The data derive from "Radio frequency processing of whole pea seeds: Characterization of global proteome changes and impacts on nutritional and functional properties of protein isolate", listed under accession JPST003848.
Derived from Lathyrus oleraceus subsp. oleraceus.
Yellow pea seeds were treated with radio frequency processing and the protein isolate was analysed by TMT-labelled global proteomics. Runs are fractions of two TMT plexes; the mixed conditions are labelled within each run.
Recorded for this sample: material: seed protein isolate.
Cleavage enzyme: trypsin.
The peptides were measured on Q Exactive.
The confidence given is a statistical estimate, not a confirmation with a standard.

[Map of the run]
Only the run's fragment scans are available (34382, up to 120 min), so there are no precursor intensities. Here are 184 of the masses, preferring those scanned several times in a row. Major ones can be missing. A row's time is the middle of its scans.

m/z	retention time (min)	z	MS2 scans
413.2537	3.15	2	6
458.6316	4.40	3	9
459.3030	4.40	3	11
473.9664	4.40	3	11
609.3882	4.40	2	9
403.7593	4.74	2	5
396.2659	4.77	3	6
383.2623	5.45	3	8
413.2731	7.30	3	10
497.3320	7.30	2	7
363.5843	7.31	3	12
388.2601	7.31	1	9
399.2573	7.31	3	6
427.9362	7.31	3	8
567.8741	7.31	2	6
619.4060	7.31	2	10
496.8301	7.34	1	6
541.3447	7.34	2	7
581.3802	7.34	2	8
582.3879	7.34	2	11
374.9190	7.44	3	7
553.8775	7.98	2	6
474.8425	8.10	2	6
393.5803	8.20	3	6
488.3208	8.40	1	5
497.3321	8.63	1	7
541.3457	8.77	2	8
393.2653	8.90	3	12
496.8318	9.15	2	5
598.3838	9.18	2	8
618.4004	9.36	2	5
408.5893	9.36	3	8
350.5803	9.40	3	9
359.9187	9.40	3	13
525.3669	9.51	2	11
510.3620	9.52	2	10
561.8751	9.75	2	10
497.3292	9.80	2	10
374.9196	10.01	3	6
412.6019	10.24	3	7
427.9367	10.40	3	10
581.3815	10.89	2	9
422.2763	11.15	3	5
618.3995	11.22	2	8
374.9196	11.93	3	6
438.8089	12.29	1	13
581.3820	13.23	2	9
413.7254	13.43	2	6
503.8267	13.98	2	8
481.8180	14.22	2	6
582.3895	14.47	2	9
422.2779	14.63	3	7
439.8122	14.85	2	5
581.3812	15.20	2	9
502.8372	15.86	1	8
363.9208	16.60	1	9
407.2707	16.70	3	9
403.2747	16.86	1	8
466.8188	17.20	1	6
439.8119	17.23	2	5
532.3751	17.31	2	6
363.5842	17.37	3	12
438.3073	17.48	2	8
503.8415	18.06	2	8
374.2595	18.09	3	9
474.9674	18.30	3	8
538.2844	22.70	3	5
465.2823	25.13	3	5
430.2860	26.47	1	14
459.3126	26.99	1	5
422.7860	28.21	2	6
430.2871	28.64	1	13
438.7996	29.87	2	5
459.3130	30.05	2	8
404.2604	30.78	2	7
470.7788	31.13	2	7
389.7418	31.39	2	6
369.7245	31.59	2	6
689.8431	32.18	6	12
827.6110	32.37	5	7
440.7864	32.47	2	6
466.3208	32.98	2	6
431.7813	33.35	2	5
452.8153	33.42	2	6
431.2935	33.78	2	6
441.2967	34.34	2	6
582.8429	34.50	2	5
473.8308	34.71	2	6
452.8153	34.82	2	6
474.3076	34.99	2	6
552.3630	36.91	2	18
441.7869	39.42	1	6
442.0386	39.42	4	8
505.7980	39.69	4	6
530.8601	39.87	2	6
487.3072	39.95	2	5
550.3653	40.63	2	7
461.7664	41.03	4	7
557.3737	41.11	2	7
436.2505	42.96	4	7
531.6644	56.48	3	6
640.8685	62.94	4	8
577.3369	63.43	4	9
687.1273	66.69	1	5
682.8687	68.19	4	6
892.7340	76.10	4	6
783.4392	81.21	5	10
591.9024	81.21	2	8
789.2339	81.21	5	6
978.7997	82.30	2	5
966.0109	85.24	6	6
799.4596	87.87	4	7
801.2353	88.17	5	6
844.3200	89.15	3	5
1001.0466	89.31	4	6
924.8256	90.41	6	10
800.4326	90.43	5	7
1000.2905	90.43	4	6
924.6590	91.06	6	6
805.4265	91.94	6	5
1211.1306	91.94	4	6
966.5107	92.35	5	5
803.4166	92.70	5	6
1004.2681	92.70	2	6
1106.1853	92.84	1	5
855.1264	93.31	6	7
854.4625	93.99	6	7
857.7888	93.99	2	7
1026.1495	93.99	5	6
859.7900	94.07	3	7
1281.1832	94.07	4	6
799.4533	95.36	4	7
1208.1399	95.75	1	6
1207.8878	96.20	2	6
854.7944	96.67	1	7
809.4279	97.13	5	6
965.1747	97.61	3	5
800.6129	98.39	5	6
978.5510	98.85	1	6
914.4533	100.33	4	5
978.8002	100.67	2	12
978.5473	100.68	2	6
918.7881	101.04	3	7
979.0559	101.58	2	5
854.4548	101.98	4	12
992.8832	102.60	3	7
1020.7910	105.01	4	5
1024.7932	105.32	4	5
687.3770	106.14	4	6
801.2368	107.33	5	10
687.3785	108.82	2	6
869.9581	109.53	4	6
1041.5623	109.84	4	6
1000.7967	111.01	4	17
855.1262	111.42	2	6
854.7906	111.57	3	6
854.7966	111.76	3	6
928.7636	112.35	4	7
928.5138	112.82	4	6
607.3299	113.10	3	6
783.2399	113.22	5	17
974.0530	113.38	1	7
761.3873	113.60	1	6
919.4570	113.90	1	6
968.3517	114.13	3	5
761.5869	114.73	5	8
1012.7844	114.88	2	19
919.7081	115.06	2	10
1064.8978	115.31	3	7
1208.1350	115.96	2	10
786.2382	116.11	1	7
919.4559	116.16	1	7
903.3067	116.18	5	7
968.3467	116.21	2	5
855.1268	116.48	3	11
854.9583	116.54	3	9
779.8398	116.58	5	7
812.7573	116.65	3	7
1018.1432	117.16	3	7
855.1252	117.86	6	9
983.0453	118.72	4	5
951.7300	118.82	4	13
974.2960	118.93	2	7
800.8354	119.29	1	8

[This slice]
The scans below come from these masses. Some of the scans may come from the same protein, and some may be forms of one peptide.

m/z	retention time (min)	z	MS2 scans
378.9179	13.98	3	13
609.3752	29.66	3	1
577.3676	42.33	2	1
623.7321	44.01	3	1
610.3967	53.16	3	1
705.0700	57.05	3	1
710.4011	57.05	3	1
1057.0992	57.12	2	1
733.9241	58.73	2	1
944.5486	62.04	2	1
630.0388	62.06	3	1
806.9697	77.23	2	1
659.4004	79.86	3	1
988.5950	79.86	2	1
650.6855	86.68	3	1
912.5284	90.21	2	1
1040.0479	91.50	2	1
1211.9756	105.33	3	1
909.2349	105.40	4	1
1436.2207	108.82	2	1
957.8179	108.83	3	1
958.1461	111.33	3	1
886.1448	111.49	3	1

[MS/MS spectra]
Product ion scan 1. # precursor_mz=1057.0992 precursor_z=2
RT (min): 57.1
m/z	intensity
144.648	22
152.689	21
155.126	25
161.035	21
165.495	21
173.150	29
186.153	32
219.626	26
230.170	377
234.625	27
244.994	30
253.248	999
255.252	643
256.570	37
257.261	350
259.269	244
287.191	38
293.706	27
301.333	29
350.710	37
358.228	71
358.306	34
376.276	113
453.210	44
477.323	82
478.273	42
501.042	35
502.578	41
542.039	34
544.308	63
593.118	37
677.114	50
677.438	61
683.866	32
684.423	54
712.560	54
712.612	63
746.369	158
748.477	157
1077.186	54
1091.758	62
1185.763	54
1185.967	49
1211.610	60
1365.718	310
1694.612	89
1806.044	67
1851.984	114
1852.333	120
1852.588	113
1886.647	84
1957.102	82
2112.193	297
Peak assignments: cleaved tag (230.170) | b1 (287.191) | b2 (358.228) | y1 (376.276) | y2 (477.323) | b3 (544.308) | y4 (677.438) | y8^2 (684.423) | b5 (746.369) | y5 (748.477) | b8 (1365.718)
Best match: (+229.16)-GAWSDK(+229.16)FDASLTK(+229.16)
P(correct): 99%
From: Serpin domain-containing protein (KIW84_051541, A0A9D4WMC9)

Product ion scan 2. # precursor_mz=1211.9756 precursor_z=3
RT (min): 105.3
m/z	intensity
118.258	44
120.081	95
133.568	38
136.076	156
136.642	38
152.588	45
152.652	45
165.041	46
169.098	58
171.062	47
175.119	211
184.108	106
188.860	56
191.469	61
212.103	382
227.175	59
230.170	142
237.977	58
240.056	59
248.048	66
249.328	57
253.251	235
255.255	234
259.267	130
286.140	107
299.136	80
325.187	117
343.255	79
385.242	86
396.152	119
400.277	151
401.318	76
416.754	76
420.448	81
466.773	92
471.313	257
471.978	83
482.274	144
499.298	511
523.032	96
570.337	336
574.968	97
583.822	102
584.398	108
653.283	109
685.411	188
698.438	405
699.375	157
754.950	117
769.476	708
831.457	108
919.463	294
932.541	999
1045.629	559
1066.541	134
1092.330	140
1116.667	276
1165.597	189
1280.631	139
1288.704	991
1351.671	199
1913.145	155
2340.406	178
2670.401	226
Peak assignments: imm. F (120.081) | imm. Y (136.076) | internal AP (169.098) | y1 (175.119) | internal PN-CO (184.108) | internal PN (212.103) | internal LL (227.175) | cleaved tag (230.170) | internal VAD (286.140) | internal PNS (299.136) | internal PNL (325.187) | b1 (343.255) | b2 (400.277) | b3 (471.313) | y4-NH3 (482.274) | y4 (499.298) | y5 (570.337) | b4 (584.398) | b5 (698.438) | y6 (699.375) | b6 (769.476) | y8 (919.463) | b7 (932.541) | b8 (1045.629) | y9 (1066.541) | b9 (1116.667) | y10 (1165.597) | y11 (1280.631) | b11 (1288.704) | y12 (1351.671)
Best match: (+229.16)-IGALNAYIAGDPNSNSAVLLVADVFGYEAPNLR
P(correct): 99%
From: Dienelactone hydrolase domain-containing protein (KIW84_041101, A0A9D4XAN3)

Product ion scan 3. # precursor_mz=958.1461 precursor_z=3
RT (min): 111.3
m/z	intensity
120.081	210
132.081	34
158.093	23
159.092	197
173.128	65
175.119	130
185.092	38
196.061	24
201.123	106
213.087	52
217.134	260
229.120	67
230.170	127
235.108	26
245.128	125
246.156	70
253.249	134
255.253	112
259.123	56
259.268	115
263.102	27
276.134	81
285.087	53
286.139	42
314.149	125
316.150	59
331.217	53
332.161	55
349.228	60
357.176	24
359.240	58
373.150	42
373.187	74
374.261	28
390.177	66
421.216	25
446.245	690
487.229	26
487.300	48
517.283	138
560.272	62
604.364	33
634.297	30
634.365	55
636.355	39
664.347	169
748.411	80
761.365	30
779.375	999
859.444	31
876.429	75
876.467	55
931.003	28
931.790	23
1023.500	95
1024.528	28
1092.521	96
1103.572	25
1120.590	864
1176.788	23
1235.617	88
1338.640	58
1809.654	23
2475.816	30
Peak assignments: imm. F (120.081) | y1-NH3 (158.093) | imm. W (159.092) | internal SL-CO (173.128) | y1 (175.119) | internal DP-CO (185.092) | internal SL (201.123) | internal DP (213.087) | internal PF-CO (217.134) | internal LD (229.120) | cleaved tag (230.170) | internal FS (235.108) | internal PF (245.128) | y2 (246.156) | internal FD (263.102) | internal FQ (276.134) | internal PFS-H2O (314.149) | internal SLD (316.150) | b1 (331.217) | internal PFS (332.161) | y3 (359.240) | internal PFQ (373.187) | internal FQN (390.177) | b2 (446.245) | internal PFQN (487.229) | y4 (487.300) | b3 (517.283) | internal PFSLD (560.272) | internal PFQNF (634.297) | y5 (634.365) | a4 (636.355) | b4 (664.347) | y6 (748.411) | b5-H2O (761.365) | b5 (779.375) | y7-NH3 (859.444) | b6 (876.429) | y7 (876.467) | b7 (1023.500) | b8-H2O (1092.521) | y9-NH3 (1103.572) | y9 (1120.590) | y10 (1235.617) | b10 (1338.640)
Best match: (+229.16)-TN(+0.98)AFDPFSLDLWDPFQNFQLAR
P(correct): 99%
From: SHSP domain-containing protein (KIW84_021205, A0A9D4Y754)

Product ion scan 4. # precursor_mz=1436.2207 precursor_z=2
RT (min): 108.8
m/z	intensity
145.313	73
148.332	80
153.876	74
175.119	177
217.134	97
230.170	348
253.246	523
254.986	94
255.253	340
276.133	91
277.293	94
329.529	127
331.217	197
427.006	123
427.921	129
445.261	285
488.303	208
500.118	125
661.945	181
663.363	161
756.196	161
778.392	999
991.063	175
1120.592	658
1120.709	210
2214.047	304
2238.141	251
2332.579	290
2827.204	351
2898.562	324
Relative to scan 3, this peptide measures about 0.99 Da lighter. Shared peaks include that scan's b1, y1 and y9. Shifted by that mass: that scan's b2 to 445.261, b4 to 663.363, b5 to 778.392.
Peak assignments: y1 (175.119) | cleaved tag (230.170) | b1 (331.217) | b2 (445.261) | a3 (488.303) | b4 (663.363) | b5 (778.392) | y9 (1120.592)
Best match: (+229.16)-TNAFDPFSLDLWDPFQNFQLAR
P(correct): 90%
From: SHSP domain-containing protein (KIW84_021205, A0A9D4Y754)

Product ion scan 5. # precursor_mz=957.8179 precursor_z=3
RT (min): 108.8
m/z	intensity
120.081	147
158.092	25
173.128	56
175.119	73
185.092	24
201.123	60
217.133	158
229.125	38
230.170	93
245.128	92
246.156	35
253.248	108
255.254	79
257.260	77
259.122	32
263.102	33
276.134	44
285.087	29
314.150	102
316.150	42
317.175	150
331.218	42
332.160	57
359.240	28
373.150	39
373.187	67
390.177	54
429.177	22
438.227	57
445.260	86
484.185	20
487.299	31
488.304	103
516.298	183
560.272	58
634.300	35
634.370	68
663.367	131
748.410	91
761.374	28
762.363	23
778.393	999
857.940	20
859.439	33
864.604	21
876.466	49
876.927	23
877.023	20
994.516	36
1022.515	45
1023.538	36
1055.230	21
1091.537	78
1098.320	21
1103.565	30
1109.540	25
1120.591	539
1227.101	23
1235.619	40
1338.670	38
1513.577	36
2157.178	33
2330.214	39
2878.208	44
The same neutral mass as scan 4, at another charge and at about the same time. Shared peaks include that scan's b1, b2, b4, b5, y1 and y9.
Peak assignments: imm. F (120.081) | y1-NH3 (158.092) | internal SL-CO (173.128) | y1 (175.119) | internal SL (201.123) | internal PF-CO (217.133) | cleaved tag (230.170) | internal PF (245.128) | y2 (246.156) | internal FD (263.102) | internal FQ (276.134) | internal PFS-H2O (314.150) | internal SLD (316.150) | b1 (331.218) | internal PFS (332.160) | y3 (359.240) | internal PFQ (373.187) | internal FQN (390.177) | b2 (445.260) | y4 (487.299) | a3 (488.304) | b3 (516.298) | internal PFSLD (560.272) | internal PFQNF (634.300) | y5 (634.370) | b4 (663.367) | y6 (748.410) | b5-NH3 (761.374) | b5 (778.393) | y7-NH3 (859.439) | y7 (876.466) | a7 (994.516) | b7 (1022.515) | y8 (1023.538) | b8-H2O (1091.537) | y9-NH3 (1103.565) | b8 (1109.540) | y9 (1120.591) | y10 (1235.619)
Best match: (+229.16)-TNAFDPFSLDLWDPFQNFQLAR
P(correct): 99%
From: SHSP domain-containing protein (KIW84_021205, A0A9D4Y754)

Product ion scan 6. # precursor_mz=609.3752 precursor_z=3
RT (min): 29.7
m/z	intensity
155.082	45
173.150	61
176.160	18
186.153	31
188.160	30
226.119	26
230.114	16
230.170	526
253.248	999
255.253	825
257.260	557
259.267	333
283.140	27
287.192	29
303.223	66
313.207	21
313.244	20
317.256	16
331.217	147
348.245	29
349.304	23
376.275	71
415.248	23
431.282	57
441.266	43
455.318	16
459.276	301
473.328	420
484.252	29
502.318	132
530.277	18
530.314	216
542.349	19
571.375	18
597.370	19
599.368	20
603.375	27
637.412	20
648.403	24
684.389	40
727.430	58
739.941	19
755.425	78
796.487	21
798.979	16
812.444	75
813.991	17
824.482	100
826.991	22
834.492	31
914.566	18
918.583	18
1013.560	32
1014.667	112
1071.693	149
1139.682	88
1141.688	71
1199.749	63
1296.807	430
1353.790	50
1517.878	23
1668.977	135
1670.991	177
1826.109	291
Peak assignments: internal APG (226.119) | cleaved tag (230.170) | internal PGAG (283.140) | a1 (303.223) | b1 (331.217) | y1 (376.275) | a2 (431.282) | b2-H2O (441.266) | y2-H2O (455.318) | b2 (459.276) | y2 (473.328) | a3 (502.318) | b3 (530.314) | internal PSK(+229.16) (542.349) | internal GPSK(+229.16) (599.368) | parent-H2O^3 (603.375) | b5 (684.389) | a6 (727.430) | y11-NH3^2 (739.941) | b6 (755.425) | b7 (812.444) | y5 (1014.667) | y6 (1071.693) | y8 (1199.749) | y9 (1296.807) | b10 (1353.790) | parent (1826.109)
Best match: (+229.16)-TQAPGAGPSK(+229.16)PK(+229.16)
P(correct): 99%
From: T-complex protein 1 subunit gamma (KIW84_013250, A0A9D5BJK4)

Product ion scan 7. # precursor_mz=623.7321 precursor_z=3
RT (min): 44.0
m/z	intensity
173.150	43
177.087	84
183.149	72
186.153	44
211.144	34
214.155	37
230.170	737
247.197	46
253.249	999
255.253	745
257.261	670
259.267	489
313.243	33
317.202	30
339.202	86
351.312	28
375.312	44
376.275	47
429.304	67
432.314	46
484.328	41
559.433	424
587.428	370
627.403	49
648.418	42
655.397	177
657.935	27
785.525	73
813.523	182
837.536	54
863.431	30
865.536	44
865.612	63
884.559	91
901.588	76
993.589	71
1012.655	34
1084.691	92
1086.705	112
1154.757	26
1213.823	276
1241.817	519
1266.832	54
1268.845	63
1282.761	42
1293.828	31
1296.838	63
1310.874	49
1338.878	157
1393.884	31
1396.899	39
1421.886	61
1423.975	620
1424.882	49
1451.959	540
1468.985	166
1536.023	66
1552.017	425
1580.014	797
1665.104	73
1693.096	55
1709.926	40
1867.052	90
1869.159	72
Peak assignments: y2 (177.087) | cleaved tag (230.170) | internal PIQ (339.202) | a1 (559.433) | b1 (587.428) | internal PEAK(+229.16) (655.397) | a3 (785.525) | b3 (813.523) | internal PEAK(+229.16)PI (865.536) | b4 (884.559) | a5 (1213.823) | b5 (1241.817) | y10 (1282.761) | a6 (1310.874) | b6 (1338.878) | b7 (1451.959) | a8 (1552.017) | b8 (1580.014) | a9 (1665.104) | b9 (1693.096)
Best match: (+229.16)-K(+229.16)PEAK(+229.16)PIQITG
P(correct): 99%
From: a variant or close relative of SHSP domain-containing protein (KIW84_021205, A0A9D4Y754)

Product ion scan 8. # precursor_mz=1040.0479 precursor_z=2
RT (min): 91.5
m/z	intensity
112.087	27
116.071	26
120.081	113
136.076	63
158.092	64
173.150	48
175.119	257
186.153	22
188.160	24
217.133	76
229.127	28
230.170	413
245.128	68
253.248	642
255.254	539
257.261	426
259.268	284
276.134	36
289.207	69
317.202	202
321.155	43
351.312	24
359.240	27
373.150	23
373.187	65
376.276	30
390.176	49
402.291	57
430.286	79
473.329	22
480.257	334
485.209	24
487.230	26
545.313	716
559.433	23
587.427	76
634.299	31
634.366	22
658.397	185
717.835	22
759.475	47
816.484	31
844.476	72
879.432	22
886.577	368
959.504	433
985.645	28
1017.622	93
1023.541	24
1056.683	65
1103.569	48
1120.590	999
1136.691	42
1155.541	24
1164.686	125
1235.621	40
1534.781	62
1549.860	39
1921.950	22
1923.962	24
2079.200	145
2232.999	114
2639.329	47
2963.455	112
Relative to scan 5, this peptide measures about 792.35 Da lighter. The peaks in common include scan 5's y1, y3, y5, y8, y9 and y10.
Peak assignments: imm. R-NH3 (112.087) | imm. F (120.081) | y1-NH3 (158.092) | y1 (175.119) | internal PF-CO (217.133) | y2-NH3 (229.127) | cleaved tag (230.170) | internal PF (245.128) | internal FQ (276.134) | a1 (289.207) | b1 (317.202) | y3 (359.240) | internal PFQ (373.187) | internal FQN (390.176) | a2 (402.291) | b2 (430.286) | internal PFQN (487.230) | b3 (545.313) | internal PFQNF (634.299) | y5 (634.366) | b4 (658.397) | a5 (816.484) | b5 (844.476) | b6 (959.504) | y8 (1023.541) | y9-NH3 (1103.569) | y9 (1120.590) | y10 (1235.621) | y12 (1534.781)
Best match: (+229.16)-SLDLWDPFQNFQLAR
P(correct): 99%
From: SHSP domain-containing protein (KIW84_021205, A0A9D4Y754)

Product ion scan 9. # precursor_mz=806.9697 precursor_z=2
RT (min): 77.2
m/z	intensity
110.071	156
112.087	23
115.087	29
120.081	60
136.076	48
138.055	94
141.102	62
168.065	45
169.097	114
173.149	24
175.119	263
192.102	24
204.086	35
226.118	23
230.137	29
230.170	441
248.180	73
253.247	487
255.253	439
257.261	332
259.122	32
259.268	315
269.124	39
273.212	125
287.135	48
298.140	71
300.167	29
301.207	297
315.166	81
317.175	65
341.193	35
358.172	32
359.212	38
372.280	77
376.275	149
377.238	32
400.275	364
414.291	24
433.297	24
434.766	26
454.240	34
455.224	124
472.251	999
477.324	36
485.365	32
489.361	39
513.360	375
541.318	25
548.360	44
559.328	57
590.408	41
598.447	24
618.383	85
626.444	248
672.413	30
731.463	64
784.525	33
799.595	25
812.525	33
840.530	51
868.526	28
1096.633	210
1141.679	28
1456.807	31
Peak assignments: imm. R-NH3 (112.087) | internal PA-CO (141.102) | internal PA (169.097) | y1 (175.119) | cleaved tag (230.170) | a1 (273.212) | y2-NH3 (287.135) | internal PAE (298.140) | b1 (301.207) | y3-NH3 (358.172) | a2 (372.280) | b2 (400.275) | y4-H2O (454.240) | y4-NH3 (455.224) | y4 (472.251) | a3 (485.365) | b3 (513.360) | a4 (598.447) | b4 (626.444) | a5 (784.525) | b5 (812.525) | b8 (1141.679)
Best match: (+229.16)-AVLLWTLDPAER
P(correct): 99%
From: Annexin (KIW84_071456, A0A9D4VIB4)

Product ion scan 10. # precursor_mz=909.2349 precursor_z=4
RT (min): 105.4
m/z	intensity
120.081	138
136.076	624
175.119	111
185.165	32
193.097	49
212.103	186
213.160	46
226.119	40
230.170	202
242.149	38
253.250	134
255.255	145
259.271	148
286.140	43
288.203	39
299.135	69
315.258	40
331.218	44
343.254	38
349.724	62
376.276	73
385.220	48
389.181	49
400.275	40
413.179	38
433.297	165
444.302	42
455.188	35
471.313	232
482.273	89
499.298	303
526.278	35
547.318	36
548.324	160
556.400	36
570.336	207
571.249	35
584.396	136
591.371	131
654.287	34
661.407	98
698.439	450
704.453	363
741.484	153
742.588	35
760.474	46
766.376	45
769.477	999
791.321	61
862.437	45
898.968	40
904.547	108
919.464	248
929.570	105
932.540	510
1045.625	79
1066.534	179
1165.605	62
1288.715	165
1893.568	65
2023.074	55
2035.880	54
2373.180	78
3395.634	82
The same neutral mass as scan 2, at another charge and at about the same time. Recurring here: that scan's b8, b11, y1, y4, y5, y8, y9 and y10.
Peak assignments: imm. F (120.081) | imm. Y (136.076) | y1 (175.119) | internal VL-CO (185.165) | internal PN (212.103) | internal VL (213.160) | cleaved tag (230.170) | internal GAL (242.149) | internal VAD (286.140) | y2 (288.203) | internal PNS (299.135) | a1 (315.258) | b1 (343.254) | y3-NH3 (385.220) | b2 (400.275) | internal PNSN (413.179) | b3 (471.313) | y4-NH3 (482.273) | y4 (499.298) | a4 (556.400) | y5 (570.336) | internal PNSNSA (571.249) | b4 (584.396) | b5 (698.439) | a6 (741.484) | b6 (769.477) | y7 (862.437) | a7 (904.547) | y8 (919.464) | b7 (932.540) | b8 (1045.625) | y9 (1066.534) | y10 (1165.605) | b11 (1288.715)
Best match: (+229.16)-IGALNAYIAGDPNSNSAVLLVADVFGYEAPNLR
P(correct): 99%
From: Dienelactone hydrolase domain-containing protein (KIW84_041101, A0A9D4XAN3)

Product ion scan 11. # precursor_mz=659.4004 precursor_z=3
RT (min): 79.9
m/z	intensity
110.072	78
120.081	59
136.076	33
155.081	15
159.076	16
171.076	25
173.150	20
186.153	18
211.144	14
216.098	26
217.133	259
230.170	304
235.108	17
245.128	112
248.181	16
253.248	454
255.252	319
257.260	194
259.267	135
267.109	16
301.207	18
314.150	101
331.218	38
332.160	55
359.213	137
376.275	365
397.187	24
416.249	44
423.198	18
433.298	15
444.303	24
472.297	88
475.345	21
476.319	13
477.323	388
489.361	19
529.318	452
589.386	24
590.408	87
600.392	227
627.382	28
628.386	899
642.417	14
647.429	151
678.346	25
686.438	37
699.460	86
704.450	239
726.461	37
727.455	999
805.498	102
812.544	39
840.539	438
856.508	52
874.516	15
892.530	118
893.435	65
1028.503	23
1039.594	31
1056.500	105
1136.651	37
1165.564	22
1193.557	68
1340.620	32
Peak assignments: imm. F (120.081) | internal TG (159.076) | internal LP (211.144) | internal TGG (216.098) | internal PF-CO (217.133) | cleaved tag (230.170) | internal FS (235.108) | internal PF (245.128) | internal PFS-H2O (314.150) | a1 (331.218) | internal PFS (332.160) | b1 (359.213) | y1 (376.275) | a2 (444.303) | b2 (472.297) | y2 (477.323) | b3 (529.318) | y3 (590.408) | a4 (600.392) | b4 (628.386) | y4 (647.429) | y5-H2O (686.438) | a5 (699.460) | y5 (704.450) | b5 (727.455) | y6 (805.498) | a6 (812.544) | b6 (840.539) | y7-H2O (874.516) | y7 (892.530) | y8 (1039.594) | y9 (1136.651)
Best match: (+229.16)-ELGVVLPFSTGGLTK(+229.16)
P(correct): 99%
From: Serpin domain-containing protein (KIW84_051541, A0A9D4WMC9)

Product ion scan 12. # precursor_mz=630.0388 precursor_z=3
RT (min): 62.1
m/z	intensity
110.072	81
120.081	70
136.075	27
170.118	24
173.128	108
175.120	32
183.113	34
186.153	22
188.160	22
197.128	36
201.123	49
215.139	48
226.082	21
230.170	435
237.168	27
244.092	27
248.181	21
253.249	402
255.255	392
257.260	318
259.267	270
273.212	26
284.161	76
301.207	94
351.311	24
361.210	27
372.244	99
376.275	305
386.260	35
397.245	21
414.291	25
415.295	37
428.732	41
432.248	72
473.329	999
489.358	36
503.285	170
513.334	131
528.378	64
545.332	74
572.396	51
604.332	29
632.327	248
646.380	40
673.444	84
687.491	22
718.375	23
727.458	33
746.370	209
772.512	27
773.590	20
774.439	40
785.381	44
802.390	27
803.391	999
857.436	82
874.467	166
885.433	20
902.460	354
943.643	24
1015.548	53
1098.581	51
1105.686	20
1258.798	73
Peak assignments: internal TV-CO (173.128) | internal TV-H2O (183.113) | internal VP (197.128) | internal TV (201.123) | internal LT (215.139) | internal EN-H2O (226.082) | cleaved tag (230.170) | y2^2 (237.168) | internal EN (244.092) | a1 (273.212) | b1 (301.207) | b2 (372.244) | y1 (376.275) | internal VTVP (397.245) | y2 (473.329) | b3 (503.285) | y3 (572.396) | a4 (604.332) | b4 (632.327) | y4 (673.444) | a5 (718.375) | b5 (746.370) | y5 (772.512) | b6-H2O (785.381) | b6 (803.391) | a7 (874.467) | b7-NH3 (885.433) | b7 (902.460) | b8 (1015.548) | b9-H2O (1098.581)
Best match: (+229.16)-AAMENGVLTVTVPK(+229.16)
P(correct): 99%
From: SHSP domain-containing protein (KIW84_021205, A0A9D4Y754)

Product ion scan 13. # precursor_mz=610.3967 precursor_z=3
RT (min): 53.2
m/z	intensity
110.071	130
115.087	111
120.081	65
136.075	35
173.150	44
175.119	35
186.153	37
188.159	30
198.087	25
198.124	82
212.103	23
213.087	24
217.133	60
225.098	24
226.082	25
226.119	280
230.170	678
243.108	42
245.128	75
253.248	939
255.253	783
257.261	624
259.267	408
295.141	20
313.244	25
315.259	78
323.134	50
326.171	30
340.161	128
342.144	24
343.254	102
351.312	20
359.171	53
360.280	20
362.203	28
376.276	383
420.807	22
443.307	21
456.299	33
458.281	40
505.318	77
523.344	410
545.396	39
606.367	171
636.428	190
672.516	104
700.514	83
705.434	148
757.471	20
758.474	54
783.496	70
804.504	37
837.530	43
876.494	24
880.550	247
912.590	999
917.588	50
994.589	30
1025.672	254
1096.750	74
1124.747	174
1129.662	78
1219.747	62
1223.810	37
Peak assignments: cleaved tag (230.170) | a1 (315.259) | internal PDL (326.171) | b1 (343.254) | y1 (376.276) | y2 (505.318) | y3 (606.367) | a2 (672.516) | b2 (700.514) | y4 (705.434) | y5 (804.504) | b4 (912.590) | y6 (917.588) | b5 (1025.672) | a6 (1096.750) | b6 (1124.747) | y8 (1129.662) | b7 (1223.810)
Best match: (+229.16)-LK(+229.16)PDLVVTEK(+229.16)
P(correct): 99%
From: T-complex protein 1 subunit gamma (KIW84_013250, A0A9D5BJK4)

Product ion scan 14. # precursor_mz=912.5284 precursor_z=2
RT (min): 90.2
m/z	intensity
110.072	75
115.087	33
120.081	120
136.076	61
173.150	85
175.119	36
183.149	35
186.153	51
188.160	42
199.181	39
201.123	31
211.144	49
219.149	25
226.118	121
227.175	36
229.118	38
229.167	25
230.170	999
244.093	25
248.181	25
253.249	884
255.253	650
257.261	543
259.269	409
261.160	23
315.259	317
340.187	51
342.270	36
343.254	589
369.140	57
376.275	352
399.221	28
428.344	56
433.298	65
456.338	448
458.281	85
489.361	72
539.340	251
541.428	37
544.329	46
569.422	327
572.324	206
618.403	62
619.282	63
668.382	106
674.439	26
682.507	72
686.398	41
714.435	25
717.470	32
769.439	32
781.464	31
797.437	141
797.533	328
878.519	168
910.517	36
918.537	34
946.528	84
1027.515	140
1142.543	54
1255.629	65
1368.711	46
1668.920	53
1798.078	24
Peak assignments: imm. Y (136.076) | cleaved tag (230.170) | a1 (315.259) | internal PLE (340.187) | b1 (343.254) | y1 (376.275) | a2 (428.344) | b2 (456.338) | y2 (539.340) | a3 (541.428) | b3 (569.422) | y3 (668.382) | b4 (682.507) | y4 (781.464) | b5 (797.533) | y5 (878.519) | a6 (918.537) | b6 (946.528) | y6 (1027.515) | y7 (1142.543) | y8 (1255.629) | y9 (1368.711)
Best match: [+229.1629]-IILLDC[+45.9877]PLEYK[+229.1629]
P(correct): 90%
From: T-complex protein 1 subunit gamma (KIW84_013250, A0A9D5BJK4)

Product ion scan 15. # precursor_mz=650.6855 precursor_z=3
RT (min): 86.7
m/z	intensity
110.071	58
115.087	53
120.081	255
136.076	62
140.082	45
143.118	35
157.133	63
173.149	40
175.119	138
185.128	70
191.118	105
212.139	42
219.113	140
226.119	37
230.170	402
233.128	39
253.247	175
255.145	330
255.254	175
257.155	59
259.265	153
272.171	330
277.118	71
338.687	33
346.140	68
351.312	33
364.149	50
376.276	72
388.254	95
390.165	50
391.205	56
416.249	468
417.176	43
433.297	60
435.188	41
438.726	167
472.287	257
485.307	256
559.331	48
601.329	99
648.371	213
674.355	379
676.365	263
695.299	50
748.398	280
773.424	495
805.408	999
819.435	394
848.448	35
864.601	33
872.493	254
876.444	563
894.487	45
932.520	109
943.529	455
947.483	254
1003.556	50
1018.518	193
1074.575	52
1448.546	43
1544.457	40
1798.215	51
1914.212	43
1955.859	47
Peak assignments: imm. F (120.081) | imm. Y (136.076) | internal AI-CO (157.133) | y1 (175.119) | internal AI (185.128) | internal AF-CO (191.118) | internal AF (219.113) | cleaved tag (230.170) | y2-NH3 (255.145) | y2 (272.171) | internal FE (277.118) | internal YEA-H2O (346.140) | internal YEA (364.149) | a1 (388.254) | internal PYE (390.165) | b1 (416.249) | internal YEAA (435.188) | y4 (472.287) | a2 (485.307) | y5 (601.329) | a3 (648.371) | b3 (676.365) | y6 (748.398) | b4 (805.408) | y7 (819.435) | a5 (848.448) | b5 (876.444) | y8 (932.520) | b6 (947.483) | y9 (1003.556) | b7 (1018.518)
Best match: (+229.16)-WPYEAAAIAFESIPR
P(correct): 99%
From: T-complex protein 1 subunit gamma (KIW84_013250, A0A9D5BJK4)

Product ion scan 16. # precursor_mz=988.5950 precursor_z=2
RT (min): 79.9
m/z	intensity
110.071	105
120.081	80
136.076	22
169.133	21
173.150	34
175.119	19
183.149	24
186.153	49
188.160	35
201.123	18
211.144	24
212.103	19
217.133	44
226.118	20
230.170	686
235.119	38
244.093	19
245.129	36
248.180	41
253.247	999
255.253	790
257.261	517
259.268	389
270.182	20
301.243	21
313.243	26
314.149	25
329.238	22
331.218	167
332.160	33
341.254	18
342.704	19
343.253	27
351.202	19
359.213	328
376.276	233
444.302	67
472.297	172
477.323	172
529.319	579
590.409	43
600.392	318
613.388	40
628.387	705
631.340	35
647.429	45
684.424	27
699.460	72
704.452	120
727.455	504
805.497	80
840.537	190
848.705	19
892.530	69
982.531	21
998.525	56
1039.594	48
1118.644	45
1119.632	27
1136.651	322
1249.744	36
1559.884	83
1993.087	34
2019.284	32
The same neutral mass as scan 11, in a different charge state and at about the same time. The peaks in common include scan 11's y2, y3, y4, y5, y6, y7, y8 and y9.
Peak assignments: imm. F (120.081) | internal LP-CO (183.149) | internal LP (211.144) | internal PF-CO (217.133) | cleaved tag (230.170) | internal PF (245.129) | internal LGV (270.182) | internal PFS-H2O (314.149) | a1 (331.218) | internal PFS (332.160) | b1 (359.213) | y1 (376.276) | a2 (444.302) | b2 (472.297) | y2 (477.323) | b3 (529.319) | y3 (590.409) | a4 (600.392) | b4 (628.387) | y4 (647.429) | a5 (699.460) | y5 (704.452) | b5 (727.455) | y6 (805.497) | b6 (840.537) | y7 (892.530) | y8 (1039.594) | y9-H2O (1118.644) | y9-NH3 (1119.632) | y9 (1136.651) | y10 (1249.744)
Best match: (+229.16)-ELGVVLPFSTGGLTK(+229.16)
P(correct): 99%
From: Serpin domain-containing protein (KIW84_051541, A0A9D4WMC9)

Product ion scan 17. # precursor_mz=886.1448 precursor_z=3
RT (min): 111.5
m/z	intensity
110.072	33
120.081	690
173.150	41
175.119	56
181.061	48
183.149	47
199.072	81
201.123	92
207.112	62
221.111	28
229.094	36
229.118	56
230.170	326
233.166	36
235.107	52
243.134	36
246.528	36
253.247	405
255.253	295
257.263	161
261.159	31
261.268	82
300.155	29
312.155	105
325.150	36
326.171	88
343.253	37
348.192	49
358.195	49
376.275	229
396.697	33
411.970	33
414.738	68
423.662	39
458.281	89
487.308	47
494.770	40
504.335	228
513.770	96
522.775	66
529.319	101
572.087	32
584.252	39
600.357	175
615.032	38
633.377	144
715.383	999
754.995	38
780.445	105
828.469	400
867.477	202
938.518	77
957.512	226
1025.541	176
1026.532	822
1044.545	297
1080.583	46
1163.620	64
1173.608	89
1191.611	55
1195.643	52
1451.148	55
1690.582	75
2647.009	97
Peak assignments: imm. F (120.081) | internal IS (201.123) | internal SF-CO (207.112) | internal DL (229.118) | cleaved tag (230.170) | internal FL-CO (233.166) | internal SF (235.107) | internal LE (243.134) | internal FL (261.159) | internal ADL (300.155) | b1 (343.253) | internal SFL (348.192) | y1 (376.275) | b2 (458.281) | y2-NH3 (487.308) | y2 (504.335) | b3 (529.319) | b4 (600.357) | y3 (633.377) | b5 (715.383) | y4 (780.445) | b6 (828.469) | y5 (867.477) | y6 (938.518) | b7 (957.512) | y7 (1025.541) | b8-H2O (1026.532) | b8 (1044.545) | a9 (1163.620) | b9-H2O (1173.608) | b9 (1191.611)
Best match: (+229.16)-IDAADLESFLVDISASFEQK(+229.16)
P(correct): 99%
From: Transmembrane protein (KIW84_072066, A0A9D4VL80)

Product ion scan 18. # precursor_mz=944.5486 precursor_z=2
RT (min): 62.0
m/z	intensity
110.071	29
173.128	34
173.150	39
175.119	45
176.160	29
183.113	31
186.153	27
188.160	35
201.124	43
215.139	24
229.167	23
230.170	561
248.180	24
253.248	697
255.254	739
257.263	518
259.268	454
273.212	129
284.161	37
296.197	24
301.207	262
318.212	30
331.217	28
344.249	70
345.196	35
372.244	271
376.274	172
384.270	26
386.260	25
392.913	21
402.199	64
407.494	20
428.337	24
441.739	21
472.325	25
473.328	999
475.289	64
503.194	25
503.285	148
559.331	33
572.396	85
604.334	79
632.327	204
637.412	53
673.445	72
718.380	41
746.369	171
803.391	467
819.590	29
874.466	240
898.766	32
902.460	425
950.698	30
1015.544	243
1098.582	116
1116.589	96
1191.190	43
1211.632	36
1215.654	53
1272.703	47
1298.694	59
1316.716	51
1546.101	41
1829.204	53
Same neutral mass as scan 12, in a different charge state and at about the same time. Recurring here: scan 12's b5, b6, b7, b8, y1, y2, y3 and y4.
Peak assignments: internal TV-CO (173.128) | internal TV-H2O (183.113) | internal TV (201.124) | internal LT (215.139) | cleaved tag (230.170) | a1 (273.212) | b1 (301.207) | a2 (344.249) | b2 (372.244) | y1 (376.274) | y2 (473.328) | a3 (475.289) | b3 (503.285) | y3 (572.396) | a4 (604.334) | b4 (632.327) | y4 (673.445) | b5 (746.369) | b6 (803.391) | a7 (874.466) | b7 (902.460) | b8 (1015.544) | b9-H2O (1098.582) | b9 (1116.589) | b10 (1215.654) | b11-H2O (1298.694) | b11 (1316.716)
Best match: (+229.16)-AAMENGVLTVTVPK(+229.16)
P(correct): 90%
From: SHSP domain-containing protein (KIW84_021205, A0A9D4Y754)

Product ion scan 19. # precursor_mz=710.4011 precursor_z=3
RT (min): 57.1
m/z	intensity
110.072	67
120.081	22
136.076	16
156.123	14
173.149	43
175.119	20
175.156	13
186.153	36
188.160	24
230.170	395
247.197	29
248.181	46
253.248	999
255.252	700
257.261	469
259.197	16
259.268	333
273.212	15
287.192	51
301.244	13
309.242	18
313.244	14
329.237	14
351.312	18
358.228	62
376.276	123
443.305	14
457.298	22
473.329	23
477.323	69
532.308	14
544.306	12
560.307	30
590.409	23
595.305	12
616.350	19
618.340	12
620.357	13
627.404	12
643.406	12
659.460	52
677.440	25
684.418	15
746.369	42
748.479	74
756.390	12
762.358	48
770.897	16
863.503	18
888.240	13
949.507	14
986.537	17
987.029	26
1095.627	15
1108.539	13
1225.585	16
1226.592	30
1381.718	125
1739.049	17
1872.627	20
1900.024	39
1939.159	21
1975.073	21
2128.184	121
Against scan 1, the neutral mass is about 16.00 Da heavier. Recurring here: scan 1's b1, b2, y1, y2, y4, y5 and y8^2. Shifted by that mass: scan 1's b3 to 560.307, b5 to 762.358, b8 to 1381.718.
Peak assignments: imm. F (120.081) | cleaved tag (230.170) | a1 (259.197) | b1 (287.192) | b2 (358.228) | y1 (376.276) | y2 (477.323) | a3 (532.308) | b3 (560.307) | y3 (590.409) | y4 (677.440) | y8^2 (684.418) | y5 (748.479) | b5 (762.358) | y6 (863.503) | b8 (1381.718)
Best match: (+229.16)-GAW(+15.99)SDK(+229.16)FDASLTK(+229.16)
P(correct): 55%
From: Serpin domain-containing protein (KIW84_051541, A0A9D4WMC9), if the peptide is right

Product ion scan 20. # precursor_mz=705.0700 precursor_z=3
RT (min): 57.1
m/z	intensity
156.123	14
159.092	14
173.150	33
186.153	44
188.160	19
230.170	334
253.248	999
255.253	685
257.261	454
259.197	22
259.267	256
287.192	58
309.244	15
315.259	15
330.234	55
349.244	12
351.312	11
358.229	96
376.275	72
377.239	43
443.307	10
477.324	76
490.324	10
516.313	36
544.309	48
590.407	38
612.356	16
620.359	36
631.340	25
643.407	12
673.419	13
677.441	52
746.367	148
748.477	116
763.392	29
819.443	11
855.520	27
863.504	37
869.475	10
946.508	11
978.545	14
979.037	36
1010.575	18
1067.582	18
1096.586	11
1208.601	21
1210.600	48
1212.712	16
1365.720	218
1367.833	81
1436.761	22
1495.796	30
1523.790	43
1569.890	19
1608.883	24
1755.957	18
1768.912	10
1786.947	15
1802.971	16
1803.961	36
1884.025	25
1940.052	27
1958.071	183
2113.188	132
The same neutral mass as scan 1, in a different charge state and at about the same time. Recurring here: that scan's b2, b3, b5, b8, y1, y2, y4 and y5.
Peak assignments: imm. W (159.092) | cleaved tag (230.170) | a1 (259.197) | b1 (287.192) | a2 (330.234) | b2 (358.229) | y1 (376.275) | y2 (477.324) | a3 (516.313) | b3 (544.309) | y3 (590.407) | internal DK(+229.16)F (620.359) | b4 (631.340) | y4 (677.441) | b5 (746.367) | y5 (748.477) | y6 (863.504) | y7 (1010.575) | b8 (1365.720) | y8 (1367.833) | b9 (1436.761) | a10 (1495.796) | b10 (1523.790) | y10 (1569.890) | y11 (1755.957) | parent (2113.188)
Best match: (+229.16)-GAWSDK(+229.16)FDASLTK(+229.16)
P(correct): 99%
From: Serpin domain-containing protein (KIW84_051541, A0A9D4WMC9)

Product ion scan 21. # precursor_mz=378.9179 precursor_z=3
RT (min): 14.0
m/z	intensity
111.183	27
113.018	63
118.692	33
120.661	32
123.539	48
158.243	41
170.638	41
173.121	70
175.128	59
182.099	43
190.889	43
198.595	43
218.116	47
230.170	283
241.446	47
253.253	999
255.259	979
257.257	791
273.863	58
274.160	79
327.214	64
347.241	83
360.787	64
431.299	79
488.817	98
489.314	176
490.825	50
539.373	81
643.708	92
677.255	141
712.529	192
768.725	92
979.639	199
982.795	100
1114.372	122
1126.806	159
Peak assignments: no ion series assigned
Best match: no peptide assigned

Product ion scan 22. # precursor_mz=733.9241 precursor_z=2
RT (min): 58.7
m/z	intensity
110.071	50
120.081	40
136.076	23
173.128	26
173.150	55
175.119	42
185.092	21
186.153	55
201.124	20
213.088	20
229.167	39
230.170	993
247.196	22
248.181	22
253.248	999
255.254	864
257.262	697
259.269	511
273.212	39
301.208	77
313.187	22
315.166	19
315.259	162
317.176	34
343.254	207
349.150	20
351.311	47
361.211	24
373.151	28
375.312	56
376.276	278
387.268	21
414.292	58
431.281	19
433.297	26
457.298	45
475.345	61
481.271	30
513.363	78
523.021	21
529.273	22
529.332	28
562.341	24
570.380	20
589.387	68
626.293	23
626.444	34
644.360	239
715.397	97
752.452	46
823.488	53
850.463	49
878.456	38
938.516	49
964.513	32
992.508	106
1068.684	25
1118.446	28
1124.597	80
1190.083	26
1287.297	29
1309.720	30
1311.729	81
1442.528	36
Peak assignments: imm. Y (136.076) | cleaved tag (230.170) | a1 (315.259) | b1 (343.254) | internal AYN (349.150) | internal WDA (373.151) | y1 (376.276) | y2 (475.345) | b2 (529.332) | y3 (589.387) | b3 (644.360) | b4 (715.397) | y4 (752.452) | y5 (823.488) | a5 (850.463) | b5 (878.456) | y6 (938.516) | a6 (964.513) | b6 (992.508) | y7 (1124.597)
Best match: (+229.16)-IWDAYNVK(+229.16)
P(correct): 99%
From: T-complex protein 1 subunit gamma (KIW84_013250, A0A9D5BJK4)

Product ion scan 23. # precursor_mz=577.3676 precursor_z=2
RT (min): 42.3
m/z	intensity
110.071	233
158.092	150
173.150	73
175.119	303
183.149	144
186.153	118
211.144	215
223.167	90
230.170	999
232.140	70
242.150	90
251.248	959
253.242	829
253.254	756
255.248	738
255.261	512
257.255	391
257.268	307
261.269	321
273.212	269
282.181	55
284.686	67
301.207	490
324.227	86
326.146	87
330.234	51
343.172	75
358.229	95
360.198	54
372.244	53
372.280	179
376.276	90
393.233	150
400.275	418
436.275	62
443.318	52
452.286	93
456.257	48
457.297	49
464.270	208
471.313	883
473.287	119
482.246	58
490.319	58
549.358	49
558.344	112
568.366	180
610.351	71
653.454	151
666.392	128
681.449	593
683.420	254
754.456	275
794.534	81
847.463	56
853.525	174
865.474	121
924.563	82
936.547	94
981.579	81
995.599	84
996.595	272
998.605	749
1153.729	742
Peak assignments: y1-NH3 (158.092) | y1 (175.119) | cleaved tag (230.170) | y2 (232.140) | a1 (273.212) | internal API (282.181) | b1 (301.207) | internal PII (324.227) | y3-NH3 (343.172) | y3 (360.198) | a2 (372.280) | b2 (400.275) | a3 (443.318) | internal PIIQ (452.286) | y4-NH3 (456.257) | b3 (471.313) | y4 (473.287) | b4 (568.366) | a5 (653.454) | y6-NH3 (666.392) | b5 (681.449) | y6 (683.420) | y7 (754.456) | b6 (794.534) | y8 (853.525) | parent (1153.729)
Best match: (+229.16)-AVAPIIQGR
P(correct): 99%
From: RNA helicase (KIW84_014160, A0A9D5BMF1)

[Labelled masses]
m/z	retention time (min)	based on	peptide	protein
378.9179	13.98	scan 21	not assigned	-
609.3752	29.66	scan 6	(+229.16)-TQAPGAGPSK(+229.16)PK(+229.16)	T-complex protein 1 subunit gamma (A0A9D5BJK4)
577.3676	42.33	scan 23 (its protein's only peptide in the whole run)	(+229.16)-AVAPIIQGR	RNA helicase (A0A9D5BMF1) (rests on one peptide)
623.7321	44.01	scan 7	(+229.16)-K(+229.16)PEAK(+229.16)PIQITG	a variant or close relative of SHSP domain-containing protein (A0A9D4Y754)
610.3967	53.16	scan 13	(+229.16)-LK(+229.16)PDLVVTEK(+229.16)	T-complex protein 1 subunit gamma (A0A9D5BJK4)
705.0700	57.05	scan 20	(+229.16)-GAWSDK(+229.16)FDASLTK(+229.16)	Serpin domain-containing protein (A0A9D4WMC9)
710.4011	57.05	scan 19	(+229.16)-GAW(+15.99)SDK(+229.16)FDASLTK(+229.16) (uncertain)	Serpin domain-containing protein (A0A9D4WMC9), if the peptide is right
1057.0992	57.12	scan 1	(+229.16)-GAWSDK(+229.16)FDASLTK(+229.16)	Serpin domain-containing protein (A0A9D4WMC9)
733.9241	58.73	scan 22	(+229.16)-IWDAYNVK(+229.16)	T-complex protein 1 subunit gamma (A0A9D5BJK4)
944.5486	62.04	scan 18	(+229.16)-AAMENGVLTVTVPK(+229.16)	SHSP domain-containing protein (A0A9D4Y754)
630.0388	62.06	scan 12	(+229.16)-AAMENGVLTVTVPK(+229.16)	SHSP domain-containing protein (A0A9D4Y754)
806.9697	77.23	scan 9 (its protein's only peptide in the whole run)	(+229.16)-AVLLWTLDPAER	Annexin (A0A9D4VIB4) (rests on one peptide)
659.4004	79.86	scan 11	(+229.16)-ELGVVLPFSTGGLTK(+229.16)	Serpin domain-containing protein (A0A9D4WMC9)
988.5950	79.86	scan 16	(+229.16)-ELGVVLPFSTGGLTK(+229.16)	Serpin domain-containing protein (A0A9D4WMC9)
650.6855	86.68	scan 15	(+229.16)-WPYEAAAIAFESIPR	T-complex protein 1 subunit gamma (A0A9D5BJK4)
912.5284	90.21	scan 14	[+229.1629]-IILLDC[+45.9877]PLEYK[+229.1629]	T-complex protein 1 subunit gamma (A0A9D5BJK4)
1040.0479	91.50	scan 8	(+229.16)-SLDLWDPFQNFQLAR	SHSP domain-containing protein (A0A9D4Y754)
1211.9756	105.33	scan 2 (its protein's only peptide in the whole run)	(+229.16)-IGALNAYIAGDPNSNSAVLLVADVFGYEAPNLR	Dienelactone hydrolase domain-containing protein (A0A9D4XAN3) (rests on one peptide)
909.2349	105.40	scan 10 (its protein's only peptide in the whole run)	(+229.16)-IGALNAYIAGDPNSNSAVLLVADVFGYEAPNLR	Dienelactone hydrolase domain-containing protein (A0A9D4XAN3) (rests on one peptide)
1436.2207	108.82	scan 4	(+229.16)-TNAFDPFSLDLWDPFQNFQLAR	SHSP domain-containing protein (A0A9D4Y754)
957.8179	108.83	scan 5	(+229.16)-TNAFDPFSLDLWDPFQNFQLAR	SHSP domain-containing protein (A0A9D4Y754)
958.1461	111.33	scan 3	(+229.16)-TN(+0.98)AFDPFSLDLWDPFQNFQLAR	SHSP domain-containing protein (A0A9D4Y754)
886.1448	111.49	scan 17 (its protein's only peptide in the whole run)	(+229.16)-IDAADLESFLVDISASFEQK(+229.16)	Transmembrane protein (A0A9D4VL80) (rests on one peptide)

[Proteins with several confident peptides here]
- Scans 1, 11, 16 and 20: 2 peptides of Serpin domain-containing protein (KIW84_051541, A0A9D4WMC9). These scans cover residues 176-188 and 295-309 of its 390 residues. Scan 19 may belong here too.
- Scans 3, 4, 5, 7, 8, 12 and 18: 4 peptides of SHSP domain-containing protein (KIW84_021205, A0A9D4Y754) or of its close relatives.
- Scans 6, 13, 14, 15 and 22: 5 peptides of T-complex protein 1 subunit gamma (KIW84_013250, A0A9D5BJK4). These scans cover residues 320-330, 367-376, 517-531, 577-584 and 611-622 of its 637 residues.